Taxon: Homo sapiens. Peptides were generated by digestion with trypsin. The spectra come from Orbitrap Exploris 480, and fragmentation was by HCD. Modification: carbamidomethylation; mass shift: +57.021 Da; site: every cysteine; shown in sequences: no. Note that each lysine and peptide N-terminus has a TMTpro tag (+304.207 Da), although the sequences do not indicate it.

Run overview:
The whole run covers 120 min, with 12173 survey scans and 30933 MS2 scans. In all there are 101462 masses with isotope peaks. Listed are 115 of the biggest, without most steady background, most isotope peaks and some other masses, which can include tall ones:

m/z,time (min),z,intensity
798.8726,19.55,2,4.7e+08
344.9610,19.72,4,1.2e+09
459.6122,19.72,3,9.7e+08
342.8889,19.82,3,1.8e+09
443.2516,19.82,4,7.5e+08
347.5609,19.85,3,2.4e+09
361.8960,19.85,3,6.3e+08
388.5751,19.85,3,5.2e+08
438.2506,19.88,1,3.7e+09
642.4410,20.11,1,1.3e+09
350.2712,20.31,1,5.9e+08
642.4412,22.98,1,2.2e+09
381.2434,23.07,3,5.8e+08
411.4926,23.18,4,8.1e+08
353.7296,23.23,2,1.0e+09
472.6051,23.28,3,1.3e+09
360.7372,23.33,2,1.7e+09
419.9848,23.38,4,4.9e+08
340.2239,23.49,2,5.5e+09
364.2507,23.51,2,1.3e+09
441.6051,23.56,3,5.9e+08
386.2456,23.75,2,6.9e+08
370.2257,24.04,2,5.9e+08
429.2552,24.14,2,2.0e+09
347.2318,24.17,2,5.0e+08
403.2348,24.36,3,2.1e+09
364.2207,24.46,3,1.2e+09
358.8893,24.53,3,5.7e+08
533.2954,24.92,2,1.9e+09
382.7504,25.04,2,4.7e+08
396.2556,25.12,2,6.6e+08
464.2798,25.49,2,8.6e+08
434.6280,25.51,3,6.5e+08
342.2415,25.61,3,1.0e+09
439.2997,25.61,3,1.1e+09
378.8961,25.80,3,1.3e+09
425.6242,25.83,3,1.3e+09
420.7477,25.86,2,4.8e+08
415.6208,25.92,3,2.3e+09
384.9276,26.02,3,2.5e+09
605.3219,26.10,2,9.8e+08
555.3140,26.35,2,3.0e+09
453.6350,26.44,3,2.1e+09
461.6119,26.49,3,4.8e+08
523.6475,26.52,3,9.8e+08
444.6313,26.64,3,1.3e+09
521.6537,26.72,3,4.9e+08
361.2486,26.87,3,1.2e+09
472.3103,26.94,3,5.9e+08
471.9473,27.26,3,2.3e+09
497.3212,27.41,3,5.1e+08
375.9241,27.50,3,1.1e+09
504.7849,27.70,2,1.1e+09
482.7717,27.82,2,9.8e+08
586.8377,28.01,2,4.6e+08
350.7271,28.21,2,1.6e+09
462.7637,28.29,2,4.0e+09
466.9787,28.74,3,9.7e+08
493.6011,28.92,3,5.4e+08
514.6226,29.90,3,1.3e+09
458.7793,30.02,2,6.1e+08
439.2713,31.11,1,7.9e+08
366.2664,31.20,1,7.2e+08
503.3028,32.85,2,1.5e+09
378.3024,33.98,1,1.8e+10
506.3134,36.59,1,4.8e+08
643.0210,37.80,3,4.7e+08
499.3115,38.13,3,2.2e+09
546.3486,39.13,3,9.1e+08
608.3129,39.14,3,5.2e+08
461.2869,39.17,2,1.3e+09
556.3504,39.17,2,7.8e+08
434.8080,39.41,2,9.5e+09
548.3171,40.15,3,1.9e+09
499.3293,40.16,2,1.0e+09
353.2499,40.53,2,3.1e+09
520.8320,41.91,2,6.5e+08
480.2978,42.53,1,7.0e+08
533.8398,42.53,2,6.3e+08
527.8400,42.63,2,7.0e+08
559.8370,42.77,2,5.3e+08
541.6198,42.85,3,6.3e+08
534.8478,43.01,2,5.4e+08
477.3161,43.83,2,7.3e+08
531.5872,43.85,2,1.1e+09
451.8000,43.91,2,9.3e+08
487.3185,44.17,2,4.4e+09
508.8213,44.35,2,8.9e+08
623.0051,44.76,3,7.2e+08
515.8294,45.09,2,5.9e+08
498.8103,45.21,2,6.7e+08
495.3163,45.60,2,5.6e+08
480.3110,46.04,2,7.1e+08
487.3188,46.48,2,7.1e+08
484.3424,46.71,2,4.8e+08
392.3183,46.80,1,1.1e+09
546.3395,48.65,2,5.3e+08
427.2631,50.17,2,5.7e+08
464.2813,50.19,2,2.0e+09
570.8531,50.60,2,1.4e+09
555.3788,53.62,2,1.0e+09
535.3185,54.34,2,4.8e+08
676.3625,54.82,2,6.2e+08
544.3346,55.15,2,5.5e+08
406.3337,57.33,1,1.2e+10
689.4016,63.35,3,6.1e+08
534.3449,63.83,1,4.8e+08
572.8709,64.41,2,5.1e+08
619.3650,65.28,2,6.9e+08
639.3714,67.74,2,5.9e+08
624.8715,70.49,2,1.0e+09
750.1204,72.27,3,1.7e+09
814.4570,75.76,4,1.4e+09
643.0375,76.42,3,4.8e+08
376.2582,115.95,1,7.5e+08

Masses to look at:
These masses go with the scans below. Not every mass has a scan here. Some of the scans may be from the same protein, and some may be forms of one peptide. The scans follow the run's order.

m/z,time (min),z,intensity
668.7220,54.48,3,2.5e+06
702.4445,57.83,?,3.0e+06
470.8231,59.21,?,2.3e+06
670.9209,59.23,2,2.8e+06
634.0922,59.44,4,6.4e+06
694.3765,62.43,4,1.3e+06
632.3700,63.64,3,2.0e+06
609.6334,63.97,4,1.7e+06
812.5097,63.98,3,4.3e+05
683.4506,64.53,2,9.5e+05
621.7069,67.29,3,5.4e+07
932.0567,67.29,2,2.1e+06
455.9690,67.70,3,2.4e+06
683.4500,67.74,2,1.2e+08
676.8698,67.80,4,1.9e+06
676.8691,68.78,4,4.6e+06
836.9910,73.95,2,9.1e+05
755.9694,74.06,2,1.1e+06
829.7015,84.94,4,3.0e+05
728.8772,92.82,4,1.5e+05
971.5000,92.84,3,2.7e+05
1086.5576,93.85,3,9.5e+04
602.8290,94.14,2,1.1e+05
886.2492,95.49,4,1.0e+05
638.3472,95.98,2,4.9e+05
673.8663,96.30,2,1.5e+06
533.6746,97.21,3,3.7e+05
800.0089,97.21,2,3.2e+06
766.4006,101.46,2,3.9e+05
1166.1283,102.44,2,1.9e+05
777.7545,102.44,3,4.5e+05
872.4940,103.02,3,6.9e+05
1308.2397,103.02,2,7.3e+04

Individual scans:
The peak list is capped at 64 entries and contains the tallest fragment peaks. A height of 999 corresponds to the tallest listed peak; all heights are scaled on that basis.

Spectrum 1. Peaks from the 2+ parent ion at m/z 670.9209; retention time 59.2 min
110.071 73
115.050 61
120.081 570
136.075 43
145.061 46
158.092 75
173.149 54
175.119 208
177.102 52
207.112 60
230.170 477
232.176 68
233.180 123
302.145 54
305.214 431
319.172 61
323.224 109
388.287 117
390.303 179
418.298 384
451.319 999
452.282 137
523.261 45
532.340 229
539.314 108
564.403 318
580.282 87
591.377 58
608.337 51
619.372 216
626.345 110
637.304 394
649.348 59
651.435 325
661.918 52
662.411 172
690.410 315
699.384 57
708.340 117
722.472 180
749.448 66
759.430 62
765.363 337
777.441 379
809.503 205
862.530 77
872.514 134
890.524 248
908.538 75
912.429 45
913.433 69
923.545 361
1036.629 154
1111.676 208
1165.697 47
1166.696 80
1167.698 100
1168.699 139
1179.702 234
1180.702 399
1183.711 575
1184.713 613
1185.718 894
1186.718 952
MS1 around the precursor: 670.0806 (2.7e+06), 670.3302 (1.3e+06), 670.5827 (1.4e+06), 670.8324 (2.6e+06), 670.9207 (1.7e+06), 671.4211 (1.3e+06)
Proposed sequence: LNSASLK
Confidence: 99%
Runners-up: none
From: Isoform 1 of Complement decay-accelerating factor (CD55, P08174-2) (or a close relative)
What each peak is:
ion	m/z
y1	451.319
y2	564.403
y3	651.435
y4	722.472
y5	809.503
y6	923.545
b1	418.298
b2	532.340
b3	619.372
b4	690.410
b5	777.441
b6	890.524
b5-H2O	759.430
b6-H2O	872.514
a1	390.303
a3	591.377
a5	749.448
a6	862.530
precursor-H2O++	661.918
precursor-NH3++	662.411
cleaved tag	305.214

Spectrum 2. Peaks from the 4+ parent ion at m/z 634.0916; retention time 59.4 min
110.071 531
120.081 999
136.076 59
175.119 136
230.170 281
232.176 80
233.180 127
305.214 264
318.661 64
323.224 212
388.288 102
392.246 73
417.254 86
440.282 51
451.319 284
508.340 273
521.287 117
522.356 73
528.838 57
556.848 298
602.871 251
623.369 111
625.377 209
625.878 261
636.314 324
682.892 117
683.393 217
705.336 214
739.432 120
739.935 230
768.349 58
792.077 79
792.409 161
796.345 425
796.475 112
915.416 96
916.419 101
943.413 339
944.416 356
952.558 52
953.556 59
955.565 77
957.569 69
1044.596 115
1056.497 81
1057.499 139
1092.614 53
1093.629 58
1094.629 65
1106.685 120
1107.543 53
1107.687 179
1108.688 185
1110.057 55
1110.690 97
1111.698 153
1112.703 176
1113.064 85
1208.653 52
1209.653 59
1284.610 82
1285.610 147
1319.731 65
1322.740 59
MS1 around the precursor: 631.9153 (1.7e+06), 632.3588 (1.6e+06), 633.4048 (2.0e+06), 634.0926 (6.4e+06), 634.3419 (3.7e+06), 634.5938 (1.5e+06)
Proposed sequence: SEDCFILDHGKDGK
Confidence: 99%
Runners-up: none
From: Gelsolin (GSN, P06396)
What each peak is:
ion	m/z
y1	451.319
y2	508.340
y3	623.369
y5++	556.848
y6++	625.377
y6+++	417.254
y7++	682.892
y8++	739.432
b1	392.246
b2	521.287
b3	636.314
b4	796.345
b5	943.413
b6	1056.497
b8	1284.610
a4	768.349
a5	915.416
imm. H	110.071
imm. F	120.081
cleaved tag	305.214
y6++ M+1	625.878
a5 M+1	916.419
b5 M+1	944.416

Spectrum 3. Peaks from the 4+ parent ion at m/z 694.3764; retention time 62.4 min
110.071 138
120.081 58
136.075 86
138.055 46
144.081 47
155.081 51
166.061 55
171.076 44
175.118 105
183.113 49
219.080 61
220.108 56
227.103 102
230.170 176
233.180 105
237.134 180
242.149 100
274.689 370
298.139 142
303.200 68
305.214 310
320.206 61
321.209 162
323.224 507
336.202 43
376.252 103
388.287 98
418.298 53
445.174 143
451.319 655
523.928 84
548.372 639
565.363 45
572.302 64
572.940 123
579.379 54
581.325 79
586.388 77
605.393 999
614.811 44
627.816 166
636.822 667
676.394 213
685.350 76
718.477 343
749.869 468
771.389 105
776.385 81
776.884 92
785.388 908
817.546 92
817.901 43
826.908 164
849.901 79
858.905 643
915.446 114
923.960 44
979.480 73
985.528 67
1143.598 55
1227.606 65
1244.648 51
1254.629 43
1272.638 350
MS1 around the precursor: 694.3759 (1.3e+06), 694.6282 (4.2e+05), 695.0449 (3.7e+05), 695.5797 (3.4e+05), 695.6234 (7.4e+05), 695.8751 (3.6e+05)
Proposed sequence: VHVSEEGTEPEAM[Oxidation]LQVLGPK
Confidence: 99%
Runners-up: none
From: Gelsolin (GSN, P06396)
What each peak is:
ion	m/z
y1	451.319
y2	548.372
y2++	274.689
y3	605.393
y3++	303.200
y4	718.477
y5	817.546
b6	985.528
b8	1143.598
b8++	572.302
b9	1272.638
b9++	636.822
b10++	685.350
b11++	749.869
b12++	785.388
b13++	858.905
b14++	915.446
b15++	979.480
b9-H2O	1254.629
b9-H2O++	627.816
b12-H2O++	776.385
b13-H2O++	849.901
a9	1244.648
GP internal	155.081
AM[Oxidation] internal	219.080
EP internal	227.103
HV internal	237.134
LQ internal	242.149
PEA internal	298.139
PEAM[Oxidation] internal	445.174
imm. H	110.071
cleaved tag	305.214
b12-H2O++ M+1	776.884

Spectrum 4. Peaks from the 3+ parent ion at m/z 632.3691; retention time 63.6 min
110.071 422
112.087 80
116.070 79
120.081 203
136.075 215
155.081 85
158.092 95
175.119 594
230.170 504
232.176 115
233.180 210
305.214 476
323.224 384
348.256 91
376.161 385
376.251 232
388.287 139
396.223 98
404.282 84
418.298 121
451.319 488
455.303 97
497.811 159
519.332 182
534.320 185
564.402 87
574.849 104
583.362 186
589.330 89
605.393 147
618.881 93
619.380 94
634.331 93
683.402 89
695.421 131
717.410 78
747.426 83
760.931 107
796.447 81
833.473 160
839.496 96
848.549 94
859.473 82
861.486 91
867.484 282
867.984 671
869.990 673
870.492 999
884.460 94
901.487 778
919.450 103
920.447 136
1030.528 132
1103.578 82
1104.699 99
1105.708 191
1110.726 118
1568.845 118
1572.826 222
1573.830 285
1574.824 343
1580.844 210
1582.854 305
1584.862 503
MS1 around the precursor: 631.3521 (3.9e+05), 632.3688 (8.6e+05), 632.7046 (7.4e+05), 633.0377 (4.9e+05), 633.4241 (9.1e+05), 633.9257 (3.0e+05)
Proposed sequence: AGKEPGLQIW[Dioxidation]R
Confidence: 90%
Runners-up: none
From: Gelsolin (GSN, P06396)
What each peak is:
ion	m/z
y1	175.119
y4	634.331
y7	901.487
y8	1030.528
b1	376.251
b4++	497.811
b6++	574.849
b8++	695.421
y1-NH3	158.092
y2-NH3	376.161
y7-NH3	884.460
b3-NH3	848.549
a1	348.256
PGLQ internal	396.223
imm. R-NH3	112.087
cleaved tag	305.214

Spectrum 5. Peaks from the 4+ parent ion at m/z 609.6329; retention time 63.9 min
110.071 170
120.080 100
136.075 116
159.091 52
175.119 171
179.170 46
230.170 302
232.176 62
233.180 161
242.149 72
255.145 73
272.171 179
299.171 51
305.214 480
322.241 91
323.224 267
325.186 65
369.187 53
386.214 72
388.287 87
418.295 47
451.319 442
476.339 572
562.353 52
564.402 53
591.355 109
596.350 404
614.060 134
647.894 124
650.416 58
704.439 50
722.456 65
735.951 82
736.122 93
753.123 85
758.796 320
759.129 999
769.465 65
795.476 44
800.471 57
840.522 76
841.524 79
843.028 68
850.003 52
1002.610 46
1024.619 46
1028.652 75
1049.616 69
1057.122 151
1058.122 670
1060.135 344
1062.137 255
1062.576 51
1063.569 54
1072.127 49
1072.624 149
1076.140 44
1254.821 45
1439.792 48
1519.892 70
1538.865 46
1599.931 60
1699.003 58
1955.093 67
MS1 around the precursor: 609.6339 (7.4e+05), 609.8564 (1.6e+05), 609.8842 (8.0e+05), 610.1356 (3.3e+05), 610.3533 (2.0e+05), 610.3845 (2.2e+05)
Proposed sequence: KVESELIKPINPR
Confidence: 99%
Runners-up: none
From: Vitamin K-dependent protein S (PROS1, P07225)
What each peak is:
ion	m/z
y1	175.119
y2	272.171
y3	386.214
y5	596.350
y6	1028.652
y8	1254.821
y10++	735.951
y11	1599.931
y11++	800.471
y12	1699.003
y12++	850.003
b5++	591.355
b6++	647.894
b7++	704.439
b8+++	614.060
y2-NH3	255.145
y3-NH3	369.187
cleaved tag	305.214

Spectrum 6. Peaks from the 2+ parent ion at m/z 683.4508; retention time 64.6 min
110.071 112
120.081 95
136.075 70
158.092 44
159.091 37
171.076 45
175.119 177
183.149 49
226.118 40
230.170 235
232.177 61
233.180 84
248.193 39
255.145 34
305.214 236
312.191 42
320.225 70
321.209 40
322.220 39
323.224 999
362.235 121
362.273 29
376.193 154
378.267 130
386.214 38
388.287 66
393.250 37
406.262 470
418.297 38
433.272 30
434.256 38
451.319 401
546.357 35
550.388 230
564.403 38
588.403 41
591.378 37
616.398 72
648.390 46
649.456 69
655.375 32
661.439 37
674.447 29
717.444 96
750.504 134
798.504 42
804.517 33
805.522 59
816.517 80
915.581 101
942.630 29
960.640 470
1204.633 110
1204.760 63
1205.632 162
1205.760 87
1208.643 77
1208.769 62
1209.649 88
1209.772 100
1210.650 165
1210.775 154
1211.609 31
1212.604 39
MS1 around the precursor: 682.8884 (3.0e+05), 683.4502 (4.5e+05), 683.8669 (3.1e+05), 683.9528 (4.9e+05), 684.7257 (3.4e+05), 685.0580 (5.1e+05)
Proposed sequence: TPITVVK
Confidence: 95%
Runners-up: none
From: Gelsolin (GSN, P06396)
What each peak is:
ion	m/z
y1	451.319
y2	550.388
y3	649.456
y4	750.504
y6	960.640
b1	406.262
b3	616.398
b4	717.444
b5	816.517
b6	915.581
y6-H2O	942.630
b5-H2O	798.504
a1	378.267
a3	588.403
precursor-H2O++	674.447
PIT internal	312.191
cleaved tag	305.214

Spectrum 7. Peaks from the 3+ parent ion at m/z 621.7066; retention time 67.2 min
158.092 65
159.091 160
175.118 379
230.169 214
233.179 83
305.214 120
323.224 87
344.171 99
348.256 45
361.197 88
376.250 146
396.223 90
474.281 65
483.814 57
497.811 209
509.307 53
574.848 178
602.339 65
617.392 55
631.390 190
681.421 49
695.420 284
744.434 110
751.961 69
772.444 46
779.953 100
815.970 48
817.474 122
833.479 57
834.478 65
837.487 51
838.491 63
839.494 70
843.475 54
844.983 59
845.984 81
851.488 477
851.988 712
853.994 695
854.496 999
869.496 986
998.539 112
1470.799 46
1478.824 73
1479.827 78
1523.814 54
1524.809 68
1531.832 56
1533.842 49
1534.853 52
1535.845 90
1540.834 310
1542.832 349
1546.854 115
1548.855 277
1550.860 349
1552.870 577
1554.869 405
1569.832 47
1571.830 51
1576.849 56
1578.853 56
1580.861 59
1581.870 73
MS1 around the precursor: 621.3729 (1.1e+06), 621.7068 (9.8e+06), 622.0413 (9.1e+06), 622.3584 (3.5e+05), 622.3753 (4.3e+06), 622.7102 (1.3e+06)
Compared with scan 4, the neutral mass is about 31.99 Da lighter. Recurring here: scan 4's b1, b4++, b6++, b8++ and y1. Moved by the same mass: that scan's y4 to 602.339, y7 to 869.496, y8 to 998.539.
Proposed sequence: AGKEPGLQIWR
Confidence: 99%
Runners-up: none
From: Gelsolin (GSN, P06396)
What each peak is:
ion	m/z
y1	175.118
y2	361.197
y3	474.281
y4	602.339
y6	772.444
y7	869.496
y8	998.539
y10++	744.434
b1	376.250
b4++	497.811
b6++	574.848
b7++	631.390
b8++	695.420
b9++	751.961
y1-NH3	158.092
y2-NH3	344.171
a1	348.256
PGLQ internal	396.223
PGLQI internal	509.307
imm. W	159.091
cleaved tag	305.214

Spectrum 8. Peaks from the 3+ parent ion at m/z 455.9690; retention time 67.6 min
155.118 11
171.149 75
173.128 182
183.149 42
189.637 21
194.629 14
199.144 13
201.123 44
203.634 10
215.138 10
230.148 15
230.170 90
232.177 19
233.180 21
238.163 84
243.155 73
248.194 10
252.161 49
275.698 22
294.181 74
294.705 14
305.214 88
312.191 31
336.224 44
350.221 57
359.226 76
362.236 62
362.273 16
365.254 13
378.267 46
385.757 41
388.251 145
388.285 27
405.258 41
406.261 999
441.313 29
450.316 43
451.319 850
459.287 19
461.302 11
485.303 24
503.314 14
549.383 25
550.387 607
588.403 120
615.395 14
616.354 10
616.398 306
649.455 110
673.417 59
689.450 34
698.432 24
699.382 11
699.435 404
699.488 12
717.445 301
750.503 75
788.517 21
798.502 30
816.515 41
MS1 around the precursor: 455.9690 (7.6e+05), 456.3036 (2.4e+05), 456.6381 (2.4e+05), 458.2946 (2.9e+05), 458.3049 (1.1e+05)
Same neutral mass as scan 6, at another charge, but 3 min later. The peaks in common include scan 6's b1, b3, b4, b5, y1, y2, y3 and y4.
Proposed sequence: TPITVVK
Confidence: 99%
Runners-up: none
From: Gelsolin (GSN, P06396)
What each peak is:
ion	m/z
y1	451.319
y2	550.387
y2++	275.698
y3	649.455
y4	750.503
b1	406.261
b2	503.314
b3	616.398
b4	717.445
b5	816.515
b2-H2O	485.303
b4-H2O	699.435
b5-H2O	798.502
a1	378.267
a3	588.403
a4	689.450
a5	788.517
VV-CO internal	171.149
TV-CO internal	173.128
VV internal	199.144
TV internal	201.123
IT internal	215.138
PIT-H2O internal	294.181
PIT internal	312.191
cleaved tag	305.214

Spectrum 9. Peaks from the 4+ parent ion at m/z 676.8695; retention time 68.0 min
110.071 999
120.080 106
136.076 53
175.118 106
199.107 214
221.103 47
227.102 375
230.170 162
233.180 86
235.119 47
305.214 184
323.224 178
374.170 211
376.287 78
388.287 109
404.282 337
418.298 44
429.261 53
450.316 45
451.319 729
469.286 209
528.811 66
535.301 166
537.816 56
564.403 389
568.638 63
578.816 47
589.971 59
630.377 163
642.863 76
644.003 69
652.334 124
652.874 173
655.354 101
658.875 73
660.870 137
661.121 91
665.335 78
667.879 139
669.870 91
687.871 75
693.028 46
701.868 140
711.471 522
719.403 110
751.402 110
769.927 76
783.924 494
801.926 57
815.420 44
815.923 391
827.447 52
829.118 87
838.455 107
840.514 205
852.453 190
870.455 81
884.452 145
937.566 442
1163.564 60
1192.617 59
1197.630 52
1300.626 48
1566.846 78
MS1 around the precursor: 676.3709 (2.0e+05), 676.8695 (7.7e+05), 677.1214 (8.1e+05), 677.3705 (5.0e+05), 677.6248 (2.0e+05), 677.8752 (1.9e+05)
Proposed sequence: VPEARPN[Deamidated]SM[Oxidation]VVEHPEFLK
Confidence: 95%
Runners-up: none
From: Gelsolin (GSN, P06396)
What each peak is:
ion	m/z
y1	451.319
y2	564.403
y3	711.471
y4	840.514
y5	937.566
y5++	469.286
y6++	537.816
b1	404.282
b3	630.377
b5++	429.261
b7++	535.301
b8++	578.816
b9++	652.334
b10++	701.868
b11++	751.402
b12++	815.923
b13++	884.452
b13+++	589.971
b15+++	665.335
y6-H2O++	528.811
y8-H2O++	642.863
b12-CH4SO	1566.846
a1	376.287
precursor-CH4SO++++	660.870
PE-CO internal	199.107
PE internal	227.102
HP internal	235.119
PEF internal	374.170
imm. H	110.071
imm. F	120.080
cleaved tag	305.214
precursor-CH4SO++++ M+1	661.121

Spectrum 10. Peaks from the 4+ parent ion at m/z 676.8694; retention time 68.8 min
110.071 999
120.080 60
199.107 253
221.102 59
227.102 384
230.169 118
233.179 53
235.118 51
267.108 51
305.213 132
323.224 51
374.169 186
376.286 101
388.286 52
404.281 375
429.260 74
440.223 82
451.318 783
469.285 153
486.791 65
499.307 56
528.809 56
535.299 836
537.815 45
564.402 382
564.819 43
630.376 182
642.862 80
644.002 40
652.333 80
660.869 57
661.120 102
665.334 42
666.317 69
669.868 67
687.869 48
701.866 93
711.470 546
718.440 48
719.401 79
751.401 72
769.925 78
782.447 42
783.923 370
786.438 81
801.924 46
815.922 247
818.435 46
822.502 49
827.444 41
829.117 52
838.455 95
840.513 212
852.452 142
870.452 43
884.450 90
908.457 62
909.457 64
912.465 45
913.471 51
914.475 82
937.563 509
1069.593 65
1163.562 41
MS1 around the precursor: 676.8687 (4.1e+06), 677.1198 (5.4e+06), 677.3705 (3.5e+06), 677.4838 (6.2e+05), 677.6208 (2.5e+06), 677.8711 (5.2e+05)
The same precursor as scan 9. The peaks in common include that scan's b15+++, y1, y2, y3, y4, y5, y5++ and y6++.
Proposed sequence: VPEARPN[Deamidated]SM[Oxidation]VVEHPEFLK
Confidence: 98%
Runners-up: none
From: Gelsolin (GSN, P06396)
What each peak is:
ion	m/z
y1	451.318
y2	564.402
y3	711.470
y4	840.513
y5	937.563
y5++	469.285
y6++	537.815
y11++	818.435
b1	404.281
b3	630.376
b5++	429.260
b7	1069.593
b7++	535.299
b9++	652.333
b10++	701.866
b11++	751.401
b12++	815.922
b13++	884.450
b15+++	665.334
y4-H2O	822.502
y6-H2O++	528.809
y8-H2O++	642.862
y11-CH4SO++	786.438
a1	376.286
precursor-CH4SO++++	660.869
PE-CO internal	199.107
PE internal	227.102
HP internal	235.118
EH internal	267.108
PEF internal	374.169
ARPN[Deamidated] internal	440.223
PEARPN[Deamidated] internal	666.317
imm. H	110.071
imm. F	120.080
cleaved tag	305.213
precursor-CH4SO++++ M+1	661.120

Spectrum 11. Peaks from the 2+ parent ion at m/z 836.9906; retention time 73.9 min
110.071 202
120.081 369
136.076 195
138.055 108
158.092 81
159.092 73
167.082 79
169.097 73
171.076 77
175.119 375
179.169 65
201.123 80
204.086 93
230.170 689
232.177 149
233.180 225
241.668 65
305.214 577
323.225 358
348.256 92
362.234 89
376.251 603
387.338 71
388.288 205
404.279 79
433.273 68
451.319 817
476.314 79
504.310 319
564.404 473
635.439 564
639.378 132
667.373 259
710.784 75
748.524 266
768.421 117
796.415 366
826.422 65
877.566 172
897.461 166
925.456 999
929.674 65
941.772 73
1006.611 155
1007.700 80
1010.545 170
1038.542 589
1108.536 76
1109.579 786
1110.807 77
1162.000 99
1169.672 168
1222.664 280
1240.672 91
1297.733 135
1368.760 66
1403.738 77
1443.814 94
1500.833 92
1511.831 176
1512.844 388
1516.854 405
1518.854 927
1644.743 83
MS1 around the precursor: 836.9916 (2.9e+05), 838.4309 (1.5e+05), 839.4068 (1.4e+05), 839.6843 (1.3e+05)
Proposed sequence: AQYEEIALK
Confidence: 99%
Runners-up: none
From: Keratin, type II cytoskeletal 72 (KRT72, Q14CN4) (or a close relative), a common contaminant
What each peak is:
ion	m/z
y1	451.319
y2	564.404
y3	635.439
y4	748.524
y5	877.566
y6	1006.611
y7	1169.672
y8	1297.733
b1	376.251
b2	504.310
b3	667.373
b4	796.415
b5	925.456
b6	1038.542
b7	1109.579
b8	1222.664
a1	348.256
a2	476.314
a3	639.378
a4	768.421
a5	897.461
a6	1010.545
imm. Y	136.076
cleaved tag	305.214

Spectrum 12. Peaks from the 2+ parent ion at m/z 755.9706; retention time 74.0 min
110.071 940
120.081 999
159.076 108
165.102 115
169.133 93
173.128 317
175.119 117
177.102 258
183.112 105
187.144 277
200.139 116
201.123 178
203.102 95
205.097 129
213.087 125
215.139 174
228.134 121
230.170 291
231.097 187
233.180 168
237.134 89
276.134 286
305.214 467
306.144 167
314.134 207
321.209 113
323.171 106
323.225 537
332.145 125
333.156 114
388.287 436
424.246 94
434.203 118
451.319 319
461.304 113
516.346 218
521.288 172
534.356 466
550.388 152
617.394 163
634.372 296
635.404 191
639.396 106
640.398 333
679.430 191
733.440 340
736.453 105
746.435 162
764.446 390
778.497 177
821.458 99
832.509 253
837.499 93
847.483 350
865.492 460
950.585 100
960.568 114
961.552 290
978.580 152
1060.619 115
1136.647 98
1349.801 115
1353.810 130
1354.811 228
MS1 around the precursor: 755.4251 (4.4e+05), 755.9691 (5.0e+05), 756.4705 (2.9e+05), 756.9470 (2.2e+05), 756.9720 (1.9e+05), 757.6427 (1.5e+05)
Proposed sequence: SELVVEVK
Confidence: 99%
Runners-up: none
From: Cell surface glycoprotein MUC18 (MCAM, P43121)
What each peak is:
ion	m/z
y1	451.319
y2	550.388
y3	679.430
y4	778.497
b2	521.288
b3	634.372
b4	733.440
b5	832.509
b6	961.552
b7	1060.619
cleaved tag	305.214

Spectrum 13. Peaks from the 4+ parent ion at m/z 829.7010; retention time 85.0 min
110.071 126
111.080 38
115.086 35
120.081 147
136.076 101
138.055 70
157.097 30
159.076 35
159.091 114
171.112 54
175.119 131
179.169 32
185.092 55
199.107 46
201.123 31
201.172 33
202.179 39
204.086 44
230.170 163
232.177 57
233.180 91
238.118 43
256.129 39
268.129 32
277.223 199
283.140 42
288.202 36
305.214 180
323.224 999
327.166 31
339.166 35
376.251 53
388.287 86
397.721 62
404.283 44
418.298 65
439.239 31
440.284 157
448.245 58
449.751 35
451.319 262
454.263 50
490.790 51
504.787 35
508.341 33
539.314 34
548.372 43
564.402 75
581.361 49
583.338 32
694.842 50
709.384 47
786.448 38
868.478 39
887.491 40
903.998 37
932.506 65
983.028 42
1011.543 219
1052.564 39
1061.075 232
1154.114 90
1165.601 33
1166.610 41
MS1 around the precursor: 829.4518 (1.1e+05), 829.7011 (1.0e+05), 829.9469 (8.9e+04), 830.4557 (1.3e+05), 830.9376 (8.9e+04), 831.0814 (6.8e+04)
Proposed sequence: TPSAAYLWVGTGASEAEKTGAQELLR as its M+1 isotope
Confidence: 90%
Runners-up: none
From: Gelsolin (GSN, P06396)
What each peak is:
ion	m/z
y1	175.119
y2	288.202
y7	786.448
y8	887.491
y13++	868.478
y14++	903.998
y15++	932.506
y16++	983.028
y17++	1011.543
y18++	1061.075
y19++	1154.114
y18-NH3++	1052.564
PSA-H2O internal	238.118
PSA internal	256.129
PSAA internal	327.166
imm. Y	136.076
imm. W	159.091
cleaved tag	305.214

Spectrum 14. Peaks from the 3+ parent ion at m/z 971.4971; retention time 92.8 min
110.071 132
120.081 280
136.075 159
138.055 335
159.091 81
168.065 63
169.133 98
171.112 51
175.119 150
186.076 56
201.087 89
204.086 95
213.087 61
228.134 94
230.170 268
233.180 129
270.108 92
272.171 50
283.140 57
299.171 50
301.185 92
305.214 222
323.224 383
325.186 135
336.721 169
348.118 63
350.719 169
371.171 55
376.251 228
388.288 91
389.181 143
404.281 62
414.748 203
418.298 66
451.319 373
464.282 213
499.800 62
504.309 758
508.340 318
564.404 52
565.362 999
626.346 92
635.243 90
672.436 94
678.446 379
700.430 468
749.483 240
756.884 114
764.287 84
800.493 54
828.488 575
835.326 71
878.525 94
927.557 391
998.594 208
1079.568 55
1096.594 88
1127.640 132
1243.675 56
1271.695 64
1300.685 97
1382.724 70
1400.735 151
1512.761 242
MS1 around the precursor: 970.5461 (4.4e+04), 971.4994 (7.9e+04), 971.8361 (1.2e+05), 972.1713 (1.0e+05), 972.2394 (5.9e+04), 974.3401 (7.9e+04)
Proposed sequence: AQPVQVAEGSEPDGFW[Dioxidation]EALGGK
Confidence: 90%
Runners-up: none
From: Gelsolin (GSN, P06396)
What each peak is:
ion	m/z
y1	451.319
y2	508.340
y3	565.362
y4	678.446
y5	749.483
y6	878.525
y7	1096.594
y9	1300.685
y11	1512.761
y11++	756.884
b1	376.251
b2	504.309
b4	700.430
b5	828.488
b6	927.557
b7	998.594
b8	1127.640
b10	1271.695
b11	1400.735
y7-NH3	1079.568
b11-H2O	1382.724
a4	672.436
a5	800.493
VA internal	171.112
AE internal	201.087
PD internal	213.087
VQ internal	228.134
PDG internal	270.108
QVA internal	299.171
QPV internal	325.186
W[Dioxidation]E internal	348.118
PDGFW[Dioxidation] internal	635.243
PDGFW[Dioxidation]E internal	764.287
imm. F	120.081
imm. W	159.091
cleaved tag	305.214

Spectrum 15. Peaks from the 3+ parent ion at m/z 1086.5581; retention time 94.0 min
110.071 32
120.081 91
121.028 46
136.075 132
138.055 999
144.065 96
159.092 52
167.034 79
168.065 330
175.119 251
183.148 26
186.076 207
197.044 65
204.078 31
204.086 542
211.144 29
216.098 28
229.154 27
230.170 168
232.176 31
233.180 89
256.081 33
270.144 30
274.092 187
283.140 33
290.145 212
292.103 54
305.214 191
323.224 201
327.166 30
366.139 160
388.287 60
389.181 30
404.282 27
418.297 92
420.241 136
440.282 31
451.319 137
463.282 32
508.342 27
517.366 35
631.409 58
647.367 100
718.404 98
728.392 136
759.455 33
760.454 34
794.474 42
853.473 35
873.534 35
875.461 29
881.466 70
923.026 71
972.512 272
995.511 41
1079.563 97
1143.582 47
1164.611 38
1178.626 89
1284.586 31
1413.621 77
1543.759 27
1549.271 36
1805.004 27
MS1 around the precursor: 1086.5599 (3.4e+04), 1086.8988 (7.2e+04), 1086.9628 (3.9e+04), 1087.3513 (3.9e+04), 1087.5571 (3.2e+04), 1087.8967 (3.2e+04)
Proposed sequence: DINAYNCEEPTEKLPFPIIDDR
Confidence: 99%
Runners-up: none
From: Peroxiredoxin-6 (PRDX6, P30041)
What each peak is:
ion	m/z
y1	175.119
y2	290.145
y6	728.392
y7	875.461
y8	972.512
y10++	759.455
y13++	923.026
b1	420.241
b3	647.367
b4	718.404
b5	881.466
b6	995.511
b8	1284.586
b9	1413.621
b14++	1143.582
a5	853.473
PTEK internal	760.454
PTEKL internal	873.534
imm. F	120.081
imm. Y	136.075
cleaved tag	305.214

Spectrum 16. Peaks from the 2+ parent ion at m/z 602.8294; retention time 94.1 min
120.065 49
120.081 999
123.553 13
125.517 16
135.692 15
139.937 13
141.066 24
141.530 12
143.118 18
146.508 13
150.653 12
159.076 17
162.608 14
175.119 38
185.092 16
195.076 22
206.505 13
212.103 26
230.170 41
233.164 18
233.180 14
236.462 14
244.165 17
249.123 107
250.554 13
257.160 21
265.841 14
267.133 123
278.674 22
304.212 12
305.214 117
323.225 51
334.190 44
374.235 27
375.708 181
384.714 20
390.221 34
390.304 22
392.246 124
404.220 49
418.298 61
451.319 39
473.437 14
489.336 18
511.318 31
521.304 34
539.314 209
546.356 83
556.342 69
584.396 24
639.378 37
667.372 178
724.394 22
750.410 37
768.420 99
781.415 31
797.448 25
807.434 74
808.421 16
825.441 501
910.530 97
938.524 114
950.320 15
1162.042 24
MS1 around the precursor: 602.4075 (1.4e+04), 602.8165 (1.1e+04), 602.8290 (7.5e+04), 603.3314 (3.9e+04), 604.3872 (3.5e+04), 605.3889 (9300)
Proposed sequence: SFQTGLFT
Confidence: 99%
Runners-up: none
From: Vitamin K-dependent protein S (PROS1, P07225)
What each peak is:
ion	m/z
y1	120.065
y2	267.133
b1	392.246
b2	539.314
b3	667.372
b4	768.420
b5	825.441
b6	938.524
y2-H2O	249.123
b2-H2O	521.304
b4-H2O	750.410
b5-H2O	807.434
b5-NH3	808.421
a2	511.318
a3	639.378
a5	797.448
a6	910.530
TG-H2O internal	141.066
TG internal	159.076
imm. F	120.081
cleaved tag	305.214

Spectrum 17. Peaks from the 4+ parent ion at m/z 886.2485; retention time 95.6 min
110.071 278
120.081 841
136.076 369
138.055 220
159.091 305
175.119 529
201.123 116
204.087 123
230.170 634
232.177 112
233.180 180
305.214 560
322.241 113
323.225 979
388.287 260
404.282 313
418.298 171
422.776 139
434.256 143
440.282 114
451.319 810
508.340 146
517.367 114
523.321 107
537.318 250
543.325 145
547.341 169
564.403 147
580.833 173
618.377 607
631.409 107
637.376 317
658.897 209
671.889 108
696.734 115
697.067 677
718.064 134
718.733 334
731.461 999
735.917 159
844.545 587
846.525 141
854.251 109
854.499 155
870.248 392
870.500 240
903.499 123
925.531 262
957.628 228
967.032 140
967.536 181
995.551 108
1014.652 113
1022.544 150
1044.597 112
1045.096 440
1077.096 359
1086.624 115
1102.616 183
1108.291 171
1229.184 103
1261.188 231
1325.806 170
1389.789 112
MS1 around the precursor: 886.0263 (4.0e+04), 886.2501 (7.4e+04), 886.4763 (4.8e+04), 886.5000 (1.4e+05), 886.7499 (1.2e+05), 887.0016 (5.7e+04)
Proposed sequence: ELAILLGM[Oxidation]LDPAEKDEKGM[Oxidation]PVTAR
Confidence: 90%
Runners-up: none
From: Peroxiredoxin-6 (PRDX6, P30041)
What each peak is:
ion	m/z
y1	175.119
y5	543.325
y14++	1077.096
b1	434.256
b2	547.341
b3	618.377
b4	731.461
b5	844.545
b6	957.628
b7	1014.652
b10	1389.789
y14-CH4SO++	1045.096
b10-CH4SO	1325.806
precursor-CH4SO++++	870.248
cleaved tag	305.214
precursor-CH4SO++++ M+1	870.500

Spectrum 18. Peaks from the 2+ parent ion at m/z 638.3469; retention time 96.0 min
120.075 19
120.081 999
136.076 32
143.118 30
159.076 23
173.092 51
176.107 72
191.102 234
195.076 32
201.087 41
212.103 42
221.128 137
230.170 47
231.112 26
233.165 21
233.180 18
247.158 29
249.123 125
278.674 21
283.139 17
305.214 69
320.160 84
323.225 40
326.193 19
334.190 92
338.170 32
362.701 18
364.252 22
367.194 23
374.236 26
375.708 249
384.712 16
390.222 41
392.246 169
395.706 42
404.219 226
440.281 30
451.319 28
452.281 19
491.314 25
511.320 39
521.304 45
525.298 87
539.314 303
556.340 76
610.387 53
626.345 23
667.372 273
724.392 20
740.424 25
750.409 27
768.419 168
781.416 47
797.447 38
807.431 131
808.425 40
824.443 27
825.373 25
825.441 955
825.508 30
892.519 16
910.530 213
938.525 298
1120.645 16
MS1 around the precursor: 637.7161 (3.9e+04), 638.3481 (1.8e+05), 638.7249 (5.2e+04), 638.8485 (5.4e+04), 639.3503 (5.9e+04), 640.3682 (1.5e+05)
Against scan 16, this peptide measures about 71.04 Da heavier. The peaks in common include that scan's b1, b2, b3, b4, b5 and b6. Shifted by that mass: that scan's y1 to 191.102 (y2 here), y2 to 338.170 (y3 here).
Proposed sequence: SFQTGLFTA
Confidence: 99%
Runners-up: none
From: Vitamin K-dependent protein S (PROS1, P07225)
What each peak is:
ion	m/z
y2	191.102
y3	338.170
b1	392.246
b2	539.314
b3	667.372
b4	768.419
b5	825.441
b6	938.525
y2-H2O	173.092
y3-H2O	320.160
b2-H2O	521.304
b4-H2O	750.409
b5-H2O	807.431
a1	364.252
a2	511.320
a4	740.424
a5	797.447
a6	910.530
TG internal	159.076
FT-CO internal	221.128
FT-H2O internal	231.112
FT internal	249.123
imm. F	120.081
cleaved tag	305.214

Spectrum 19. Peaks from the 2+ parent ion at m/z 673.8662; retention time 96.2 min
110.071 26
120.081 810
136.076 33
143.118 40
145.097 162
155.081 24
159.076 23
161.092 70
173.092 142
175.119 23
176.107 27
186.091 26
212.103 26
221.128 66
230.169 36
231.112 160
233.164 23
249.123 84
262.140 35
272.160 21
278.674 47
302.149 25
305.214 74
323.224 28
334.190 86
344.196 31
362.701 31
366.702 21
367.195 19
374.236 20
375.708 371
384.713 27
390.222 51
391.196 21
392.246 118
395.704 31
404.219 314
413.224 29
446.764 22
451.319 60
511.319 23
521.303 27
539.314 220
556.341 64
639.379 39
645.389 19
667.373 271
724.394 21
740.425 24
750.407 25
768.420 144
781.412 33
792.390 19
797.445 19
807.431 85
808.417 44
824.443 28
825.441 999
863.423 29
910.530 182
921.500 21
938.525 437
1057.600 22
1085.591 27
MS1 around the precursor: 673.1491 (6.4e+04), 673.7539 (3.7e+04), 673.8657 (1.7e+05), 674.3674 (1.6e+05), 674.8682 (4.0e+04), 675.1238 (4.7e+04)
Compared with scan 18, this peptide measures about 71.04 Da heavier. Shared peaks include scan 18's b1, b2, b3, b4, b5 and b6. Shifted by that mass: that scan's y2 to 262.140 (y3 here).
Proposed sequence: SFQTGLFTAA
Confidence: 99%
Runners-up: none
From: Vitamin K-dependent protein S (PROS1, P07225)
What each peak is:
ion	m/z
y2	161.092
y3	262.140
y8	808.417
b1	392.246
b2	539.314
b3	667.373
b4	768.420
b5	825.441
b6	938.525
b7	1085.591
y4-H2O	391.196
b2-H2O	521.303
b4-H2O	750.407
b5-H2O	807.431
b6-NH3	921.500
a2	511.319
a3	639.379
a4	740.425
a5	797.445
a6	910.530
a7	1057.600
TA-CO internal	145.097
TA-H2O internal	155.081
TG internal	159.076
TA internal	173.092
FT-CO internal	221.128
FT-H2O internal	231.112
FT internal	249.123
TGL internal	272.160
imm. F	120.081
cleaved tag	305.214

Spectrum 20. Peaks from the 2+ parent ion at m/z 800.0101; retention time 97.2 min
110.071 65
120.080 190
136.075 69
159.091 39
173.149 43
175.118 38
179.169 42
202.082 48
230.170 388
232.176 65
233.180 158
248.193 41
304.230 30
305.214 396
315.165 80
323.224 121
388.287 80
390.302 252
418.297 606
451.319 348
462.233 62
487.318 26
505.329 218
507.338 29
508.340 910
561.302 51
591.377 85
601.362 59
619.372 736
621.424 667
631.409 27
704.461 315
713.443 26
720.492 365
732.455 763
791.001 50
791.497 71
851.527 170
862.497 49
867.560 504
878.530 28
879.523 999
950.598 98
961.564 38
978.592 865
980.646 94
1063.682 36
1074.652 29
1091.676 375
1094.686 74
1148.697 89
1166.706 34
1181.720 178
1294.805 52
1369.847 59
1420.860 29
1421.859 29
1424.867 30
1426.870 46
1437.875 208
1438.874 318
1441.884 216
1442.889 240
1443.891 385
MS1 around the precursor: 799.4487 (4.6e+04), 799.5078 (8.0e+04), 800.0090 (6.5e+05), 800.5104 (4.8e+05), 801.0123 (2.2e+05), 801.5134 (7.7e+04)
Proposed sequence: LSNIFVIGK
Confidence: 99%
Runners-up: none
From: Small ribosomal subunit protein eS4, X isoform (RPS4X, P62701)
What each peak is:
ion	m/z
y1	451.319
y2	508.340
y3	621.424
y4	720.492
y5	867.560
y6	980.646
y7	1094.686
y8	1181.720
b1	418.297
b2	505.329
b3	619.372
b4	732.455
b5	879.523
b6	978.592
b7	1091.676
b8	1148.697
b2-H2O	487.318
b3-H2O	601.362
b5-NH3	862.497
b6-NH3	961.564
b7-NH3	1074.652
a1	390.302
a3	591.377
a4	704.461
a5	851.527
a6	950.598
a7	1063.682
precursor-H2O++	791.001
precursor-NH3++	791.497
SN internal	202.082
SNI internal	315.165
SNIF internal	462.233
imm. F	120.080
cleaved tag	305.214

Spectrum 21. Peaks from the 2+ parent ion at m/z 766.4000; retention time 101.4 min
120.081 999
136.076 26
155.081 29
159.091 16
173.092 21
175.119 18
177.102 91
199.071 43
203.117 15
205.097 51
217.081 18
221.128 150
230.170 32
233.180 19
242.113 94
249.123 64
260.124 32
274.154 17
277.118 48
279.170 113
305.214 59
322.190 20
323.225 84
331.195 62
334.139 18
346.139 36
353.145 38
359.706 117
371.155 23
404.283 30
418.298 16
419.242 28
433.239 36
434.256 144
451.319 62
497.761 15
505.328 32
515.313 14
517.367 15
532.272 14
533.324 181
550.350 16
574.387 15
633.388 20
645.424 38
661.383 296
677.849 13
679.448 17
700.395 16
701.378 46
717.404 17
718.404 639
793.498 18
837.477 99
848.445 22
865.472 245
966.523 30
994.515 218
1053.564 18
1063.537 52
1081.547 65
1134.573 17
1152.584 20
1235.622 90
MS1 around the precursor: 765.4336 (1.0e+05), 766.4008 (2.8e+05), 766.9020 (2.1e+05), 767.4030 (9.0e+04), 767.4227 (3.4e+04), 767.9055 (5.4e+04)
Proposed sequence: EVQGFESATFL
Confidence: 99%
Runners-up: none
From: Gelsolin (GSN, P06396)
What each peak is:
ion	m/z
y2	279.170
b1	434.256
b2	533.324
b3	661.383
b4	718.404
b5	865.472
b6	994.515
b7	1081.547
b8	1152.584
y4-H2O	433.239
b2-H2O	515.313
b4-H2O	700.395
b4-NH3	701.378
b5-NH3	848.445
b7-H2O	1063.537
b8-H2O	1134.573
b9-H2O	1235.622
a2	505.328
a3	633.388
a5	837.477
a6	966.523
AT-H2O internal	155.081
AT internal	173.092
GF-CO internal	177.102
ES-H2O internal	199.071
GF internal	205.097
ES internal	217.081
TF-CO internal	221.128
SAT-H2O internal	242.113
TF internal	249.123
SAT internal	260.124
FE internal	277.118
GFE internal	334.139
imm. F	120.081
cleaved tag	305.214

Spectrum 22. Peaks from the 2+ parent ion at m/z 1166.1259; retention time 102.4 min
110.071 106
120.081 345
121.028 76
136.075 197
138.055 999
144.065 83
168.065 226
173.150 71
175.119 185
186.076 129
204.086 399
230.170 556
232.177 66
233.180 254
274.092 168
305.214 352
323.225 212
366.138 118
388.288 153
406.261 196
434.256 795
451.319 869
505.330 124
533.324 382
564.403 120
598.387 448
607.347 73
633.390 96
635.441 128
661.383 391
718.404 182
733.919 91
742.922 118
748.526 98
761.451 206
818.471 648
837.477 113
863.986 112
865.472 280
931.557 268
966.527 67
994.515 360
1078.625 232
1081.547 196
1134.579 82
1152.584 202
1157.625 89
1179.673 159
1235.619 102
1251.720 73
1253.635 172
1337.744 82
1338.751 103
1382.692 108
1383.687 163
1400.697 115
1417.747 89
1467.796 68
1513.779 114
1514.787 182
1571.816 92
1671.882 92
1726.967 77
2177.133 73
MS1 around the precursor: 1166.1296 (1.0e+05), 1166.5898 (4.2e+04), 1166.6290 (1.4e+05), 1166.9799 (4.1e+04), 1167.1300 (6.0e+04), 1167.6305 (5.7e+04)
Relative to scan 21, the neutral mass is about 799.45 Da heavier. Recurring here: that scan's b1, b2, b3, b4, b5, b6, b7 and b8. Shifted by that mass: that scan's y2 to 1078.625 (y6 here).
Proposed sequence: EVQGFESATFLGYFK
Confidence: 99%
Runners-up: none
From: Gelsolin (GSN, P06396)
What each peak is:
ion	m/z
y1	451.319
y2	598.387
y3	761.451
y4	818.471
y5	931.557
y6	1078.625
y7	1179.673
y9	1337.744
b1	434.256
b2	533.324
b3	661.383
b4	718.404
b5	865.472
b6	994.515
b7	1081.547
b8	1152.584
b9	1253.635
b10	1400.697
b11	1513.779
b8-H2O	1134.579
b9-H2O	1235.619
b10-H2O	1382.692
a1	406.261
a2	505.330
a3	633.390
a5	837.477
a6	966.527
imm. F	120.081
imm. Y	136.075
cleaved tag	305.214
y9 M+1	1338.751
b10-H2O M+1	1383.687
b11 M+1	1514.787

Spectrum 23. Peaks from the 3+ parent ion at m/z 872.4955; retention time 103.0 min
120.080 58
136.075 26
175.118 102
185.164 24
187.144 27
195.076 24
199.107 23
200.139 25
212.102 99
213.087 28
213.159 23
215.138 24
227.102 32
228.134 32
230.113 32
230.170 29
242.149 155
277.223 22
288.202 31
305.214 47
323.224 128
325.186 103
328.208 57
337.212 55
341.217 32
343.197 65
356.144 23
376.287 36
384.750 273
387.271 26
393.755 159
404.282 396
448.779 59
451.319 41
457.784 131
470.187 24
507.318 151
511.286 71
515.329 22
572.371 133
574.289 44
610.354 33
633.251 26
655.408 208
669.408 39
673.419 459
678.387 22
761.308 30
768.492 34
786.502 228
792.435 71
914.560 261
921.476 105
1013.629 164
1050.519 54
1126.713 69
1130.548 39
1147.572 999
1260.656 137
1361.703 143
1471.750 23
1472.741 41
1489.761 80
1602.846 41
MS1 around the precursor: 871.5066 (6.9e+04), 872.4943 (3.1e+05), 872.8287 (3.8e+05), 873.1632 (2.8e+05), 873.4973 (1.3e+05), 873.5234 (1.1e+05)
Proposed sequence: VPATLQVLQTLPEENYQVLR
Confidence: 99%
Runners-up: none
From: Rho GTPase-activating protein 1 (ARHGAP1, Q07960)
What each peak is:
ion	m/z
y1	175.118
y2	288.202
y3	387.271
y4	515.329
y5	678.387
y6	792.435
y7	921.476
y8	1050.519
y9	1147.572
y9++	574.289
y10	1260.656
y11	1361.703
y12	1489.761
y13	1602.846
b1	404.282
b3	572.371
b4	673.419
b5	786.502
b6	914.560
b7	1013.629
b8	1126.713
y9-NH3	1130.548
y12-H2O	1471.750
y12-NH3	1472.741
b4-H2O	655.408
b5-H2O	768.492
a1	376.287
VL-CO internal	185.164
TL-CO internal	187.144
PE-CO internal	199.107
QV-CO internal	200.139
QT-H2O internal	212.102
VL internal	213.159
TL internal	215.138
PE internal	227.102
QV internal	228.134
QT internal	230.113
LQ internal	242.149
TLQ-H2O internal	325.186
LQV internal	341.217
TLQ internal	343.197
PEE internal	356.144
PEEN internal	470.187
PATLQ internal	511.286
PATLQV internal	610.354
PEENY internal	633.251
PEENYQ internal	761.308
imm. Y	136.075
cleaved tag	305.214

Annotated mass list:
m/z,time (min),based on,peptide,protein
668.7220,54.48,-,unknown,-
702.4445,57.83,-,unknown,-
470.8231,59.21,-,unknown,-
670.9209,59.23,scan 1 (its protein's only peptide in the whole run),LNSASLK,CD55 (or a close relative) (rests on one peptide)
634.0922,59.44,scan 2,SEDCFILDHGKDGK,GSN
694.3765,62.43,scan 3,VHVSEEGTEPEAM[Oxidation]LQVLGPK,GSN
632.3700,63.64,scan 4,AGKEPGLQIW[Dioxidation]R,GSN
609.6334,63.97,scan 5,KVESELIKPINPR,PROS1
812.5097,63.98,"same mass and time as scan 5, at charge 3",KVESELIKPINPR,PROS1
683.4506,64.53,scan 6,TPITVVK,GSN
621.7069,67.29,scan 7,AGKEPGLQIWR,GSN
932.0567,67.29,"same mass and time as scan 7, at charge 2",AGKEPGLQIWR,GSN
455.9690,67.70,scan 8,TPITVVK,GSN
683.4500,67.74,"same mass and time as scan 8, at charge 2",TPITVVK,GSN
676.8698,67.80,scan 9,VPEARPN[Deamidated]SM[Oxidation]VVEHPEFLK,GSN
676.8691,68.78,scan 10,VPEARPN[Deamidated]SM[Oxidation]VVEHPEFLK,GSN
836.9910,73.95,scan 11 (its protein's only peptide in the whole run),AQYEEIALK,"KRT72 (or a close relative), a contaminant (rests on one peptide)"
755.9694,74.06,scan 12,SELVVEVK,MCAM
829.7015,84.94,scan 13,TPSAAYLWVGTGASEAEKTGAQELLR as its M+1 isotope,GSN
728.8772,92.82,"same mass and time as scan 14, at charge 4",AQPVQVAEGSEPDGFW[Dioxidation]EALGGK,GSN
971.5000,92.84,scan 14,AQPVQVAEGSEPDGFW[Dioxidation]EALGGK,GSN
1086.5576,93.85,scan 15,DINAYNCEEPTEKLPFPIIDDR,PRDX6
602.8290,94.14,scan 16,SFQTGLFT,PROS1
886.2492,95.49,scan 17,ELAILLGM[Oxidation]LDPAEKDEKGM[Oxidation]PVTAR,PRDX6
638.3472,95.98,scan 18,SFQTGLFTA,PROS1
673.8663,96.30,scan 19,SFQTGLFTAA,PROS1
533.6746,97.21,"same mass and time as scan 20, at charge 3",LSNIFVIGK,RPS4X
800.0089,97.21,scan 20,LSNIFVIGK,RPS4X
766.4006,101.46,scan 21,EVQGFESATFL,GSN
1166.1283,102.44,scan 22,EVQGFESATFLGYFK,GSN
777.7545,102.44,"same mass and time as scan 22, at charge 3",EVQGFESATFLGYFK,GSN
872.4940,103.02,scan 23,VPATLQVLQTLPEENYQVLR,ARHGAP1
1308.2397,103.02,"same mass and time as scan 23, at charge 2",VPATLQVLQTLPEENYQVLR,ARHGAP1

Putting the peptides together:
- Scans 2, 3, 4, 6, 7, 8, 9, 10, 13, 14, 21 and 22: 9 peptides of Gelsolin (GSN, P06396). These scans cover residues 44-72, 148-162, 258-277, 328-341, 598-623, 627-648 and 742-748 of its 782 residues.
- Scans 5, 16, 18 and 19: 4 peptides of Vitamin K-dependent protein S (PROS1, P07225). These scans cover residues 91-100 and 433-445 of its 676 residues.
- Scans 15 and 17: 2 peptides of Peroxiredoxin-6 (PRDX6, P30041). These scans cover residues 85-106 and 109-132 of its 224 residues.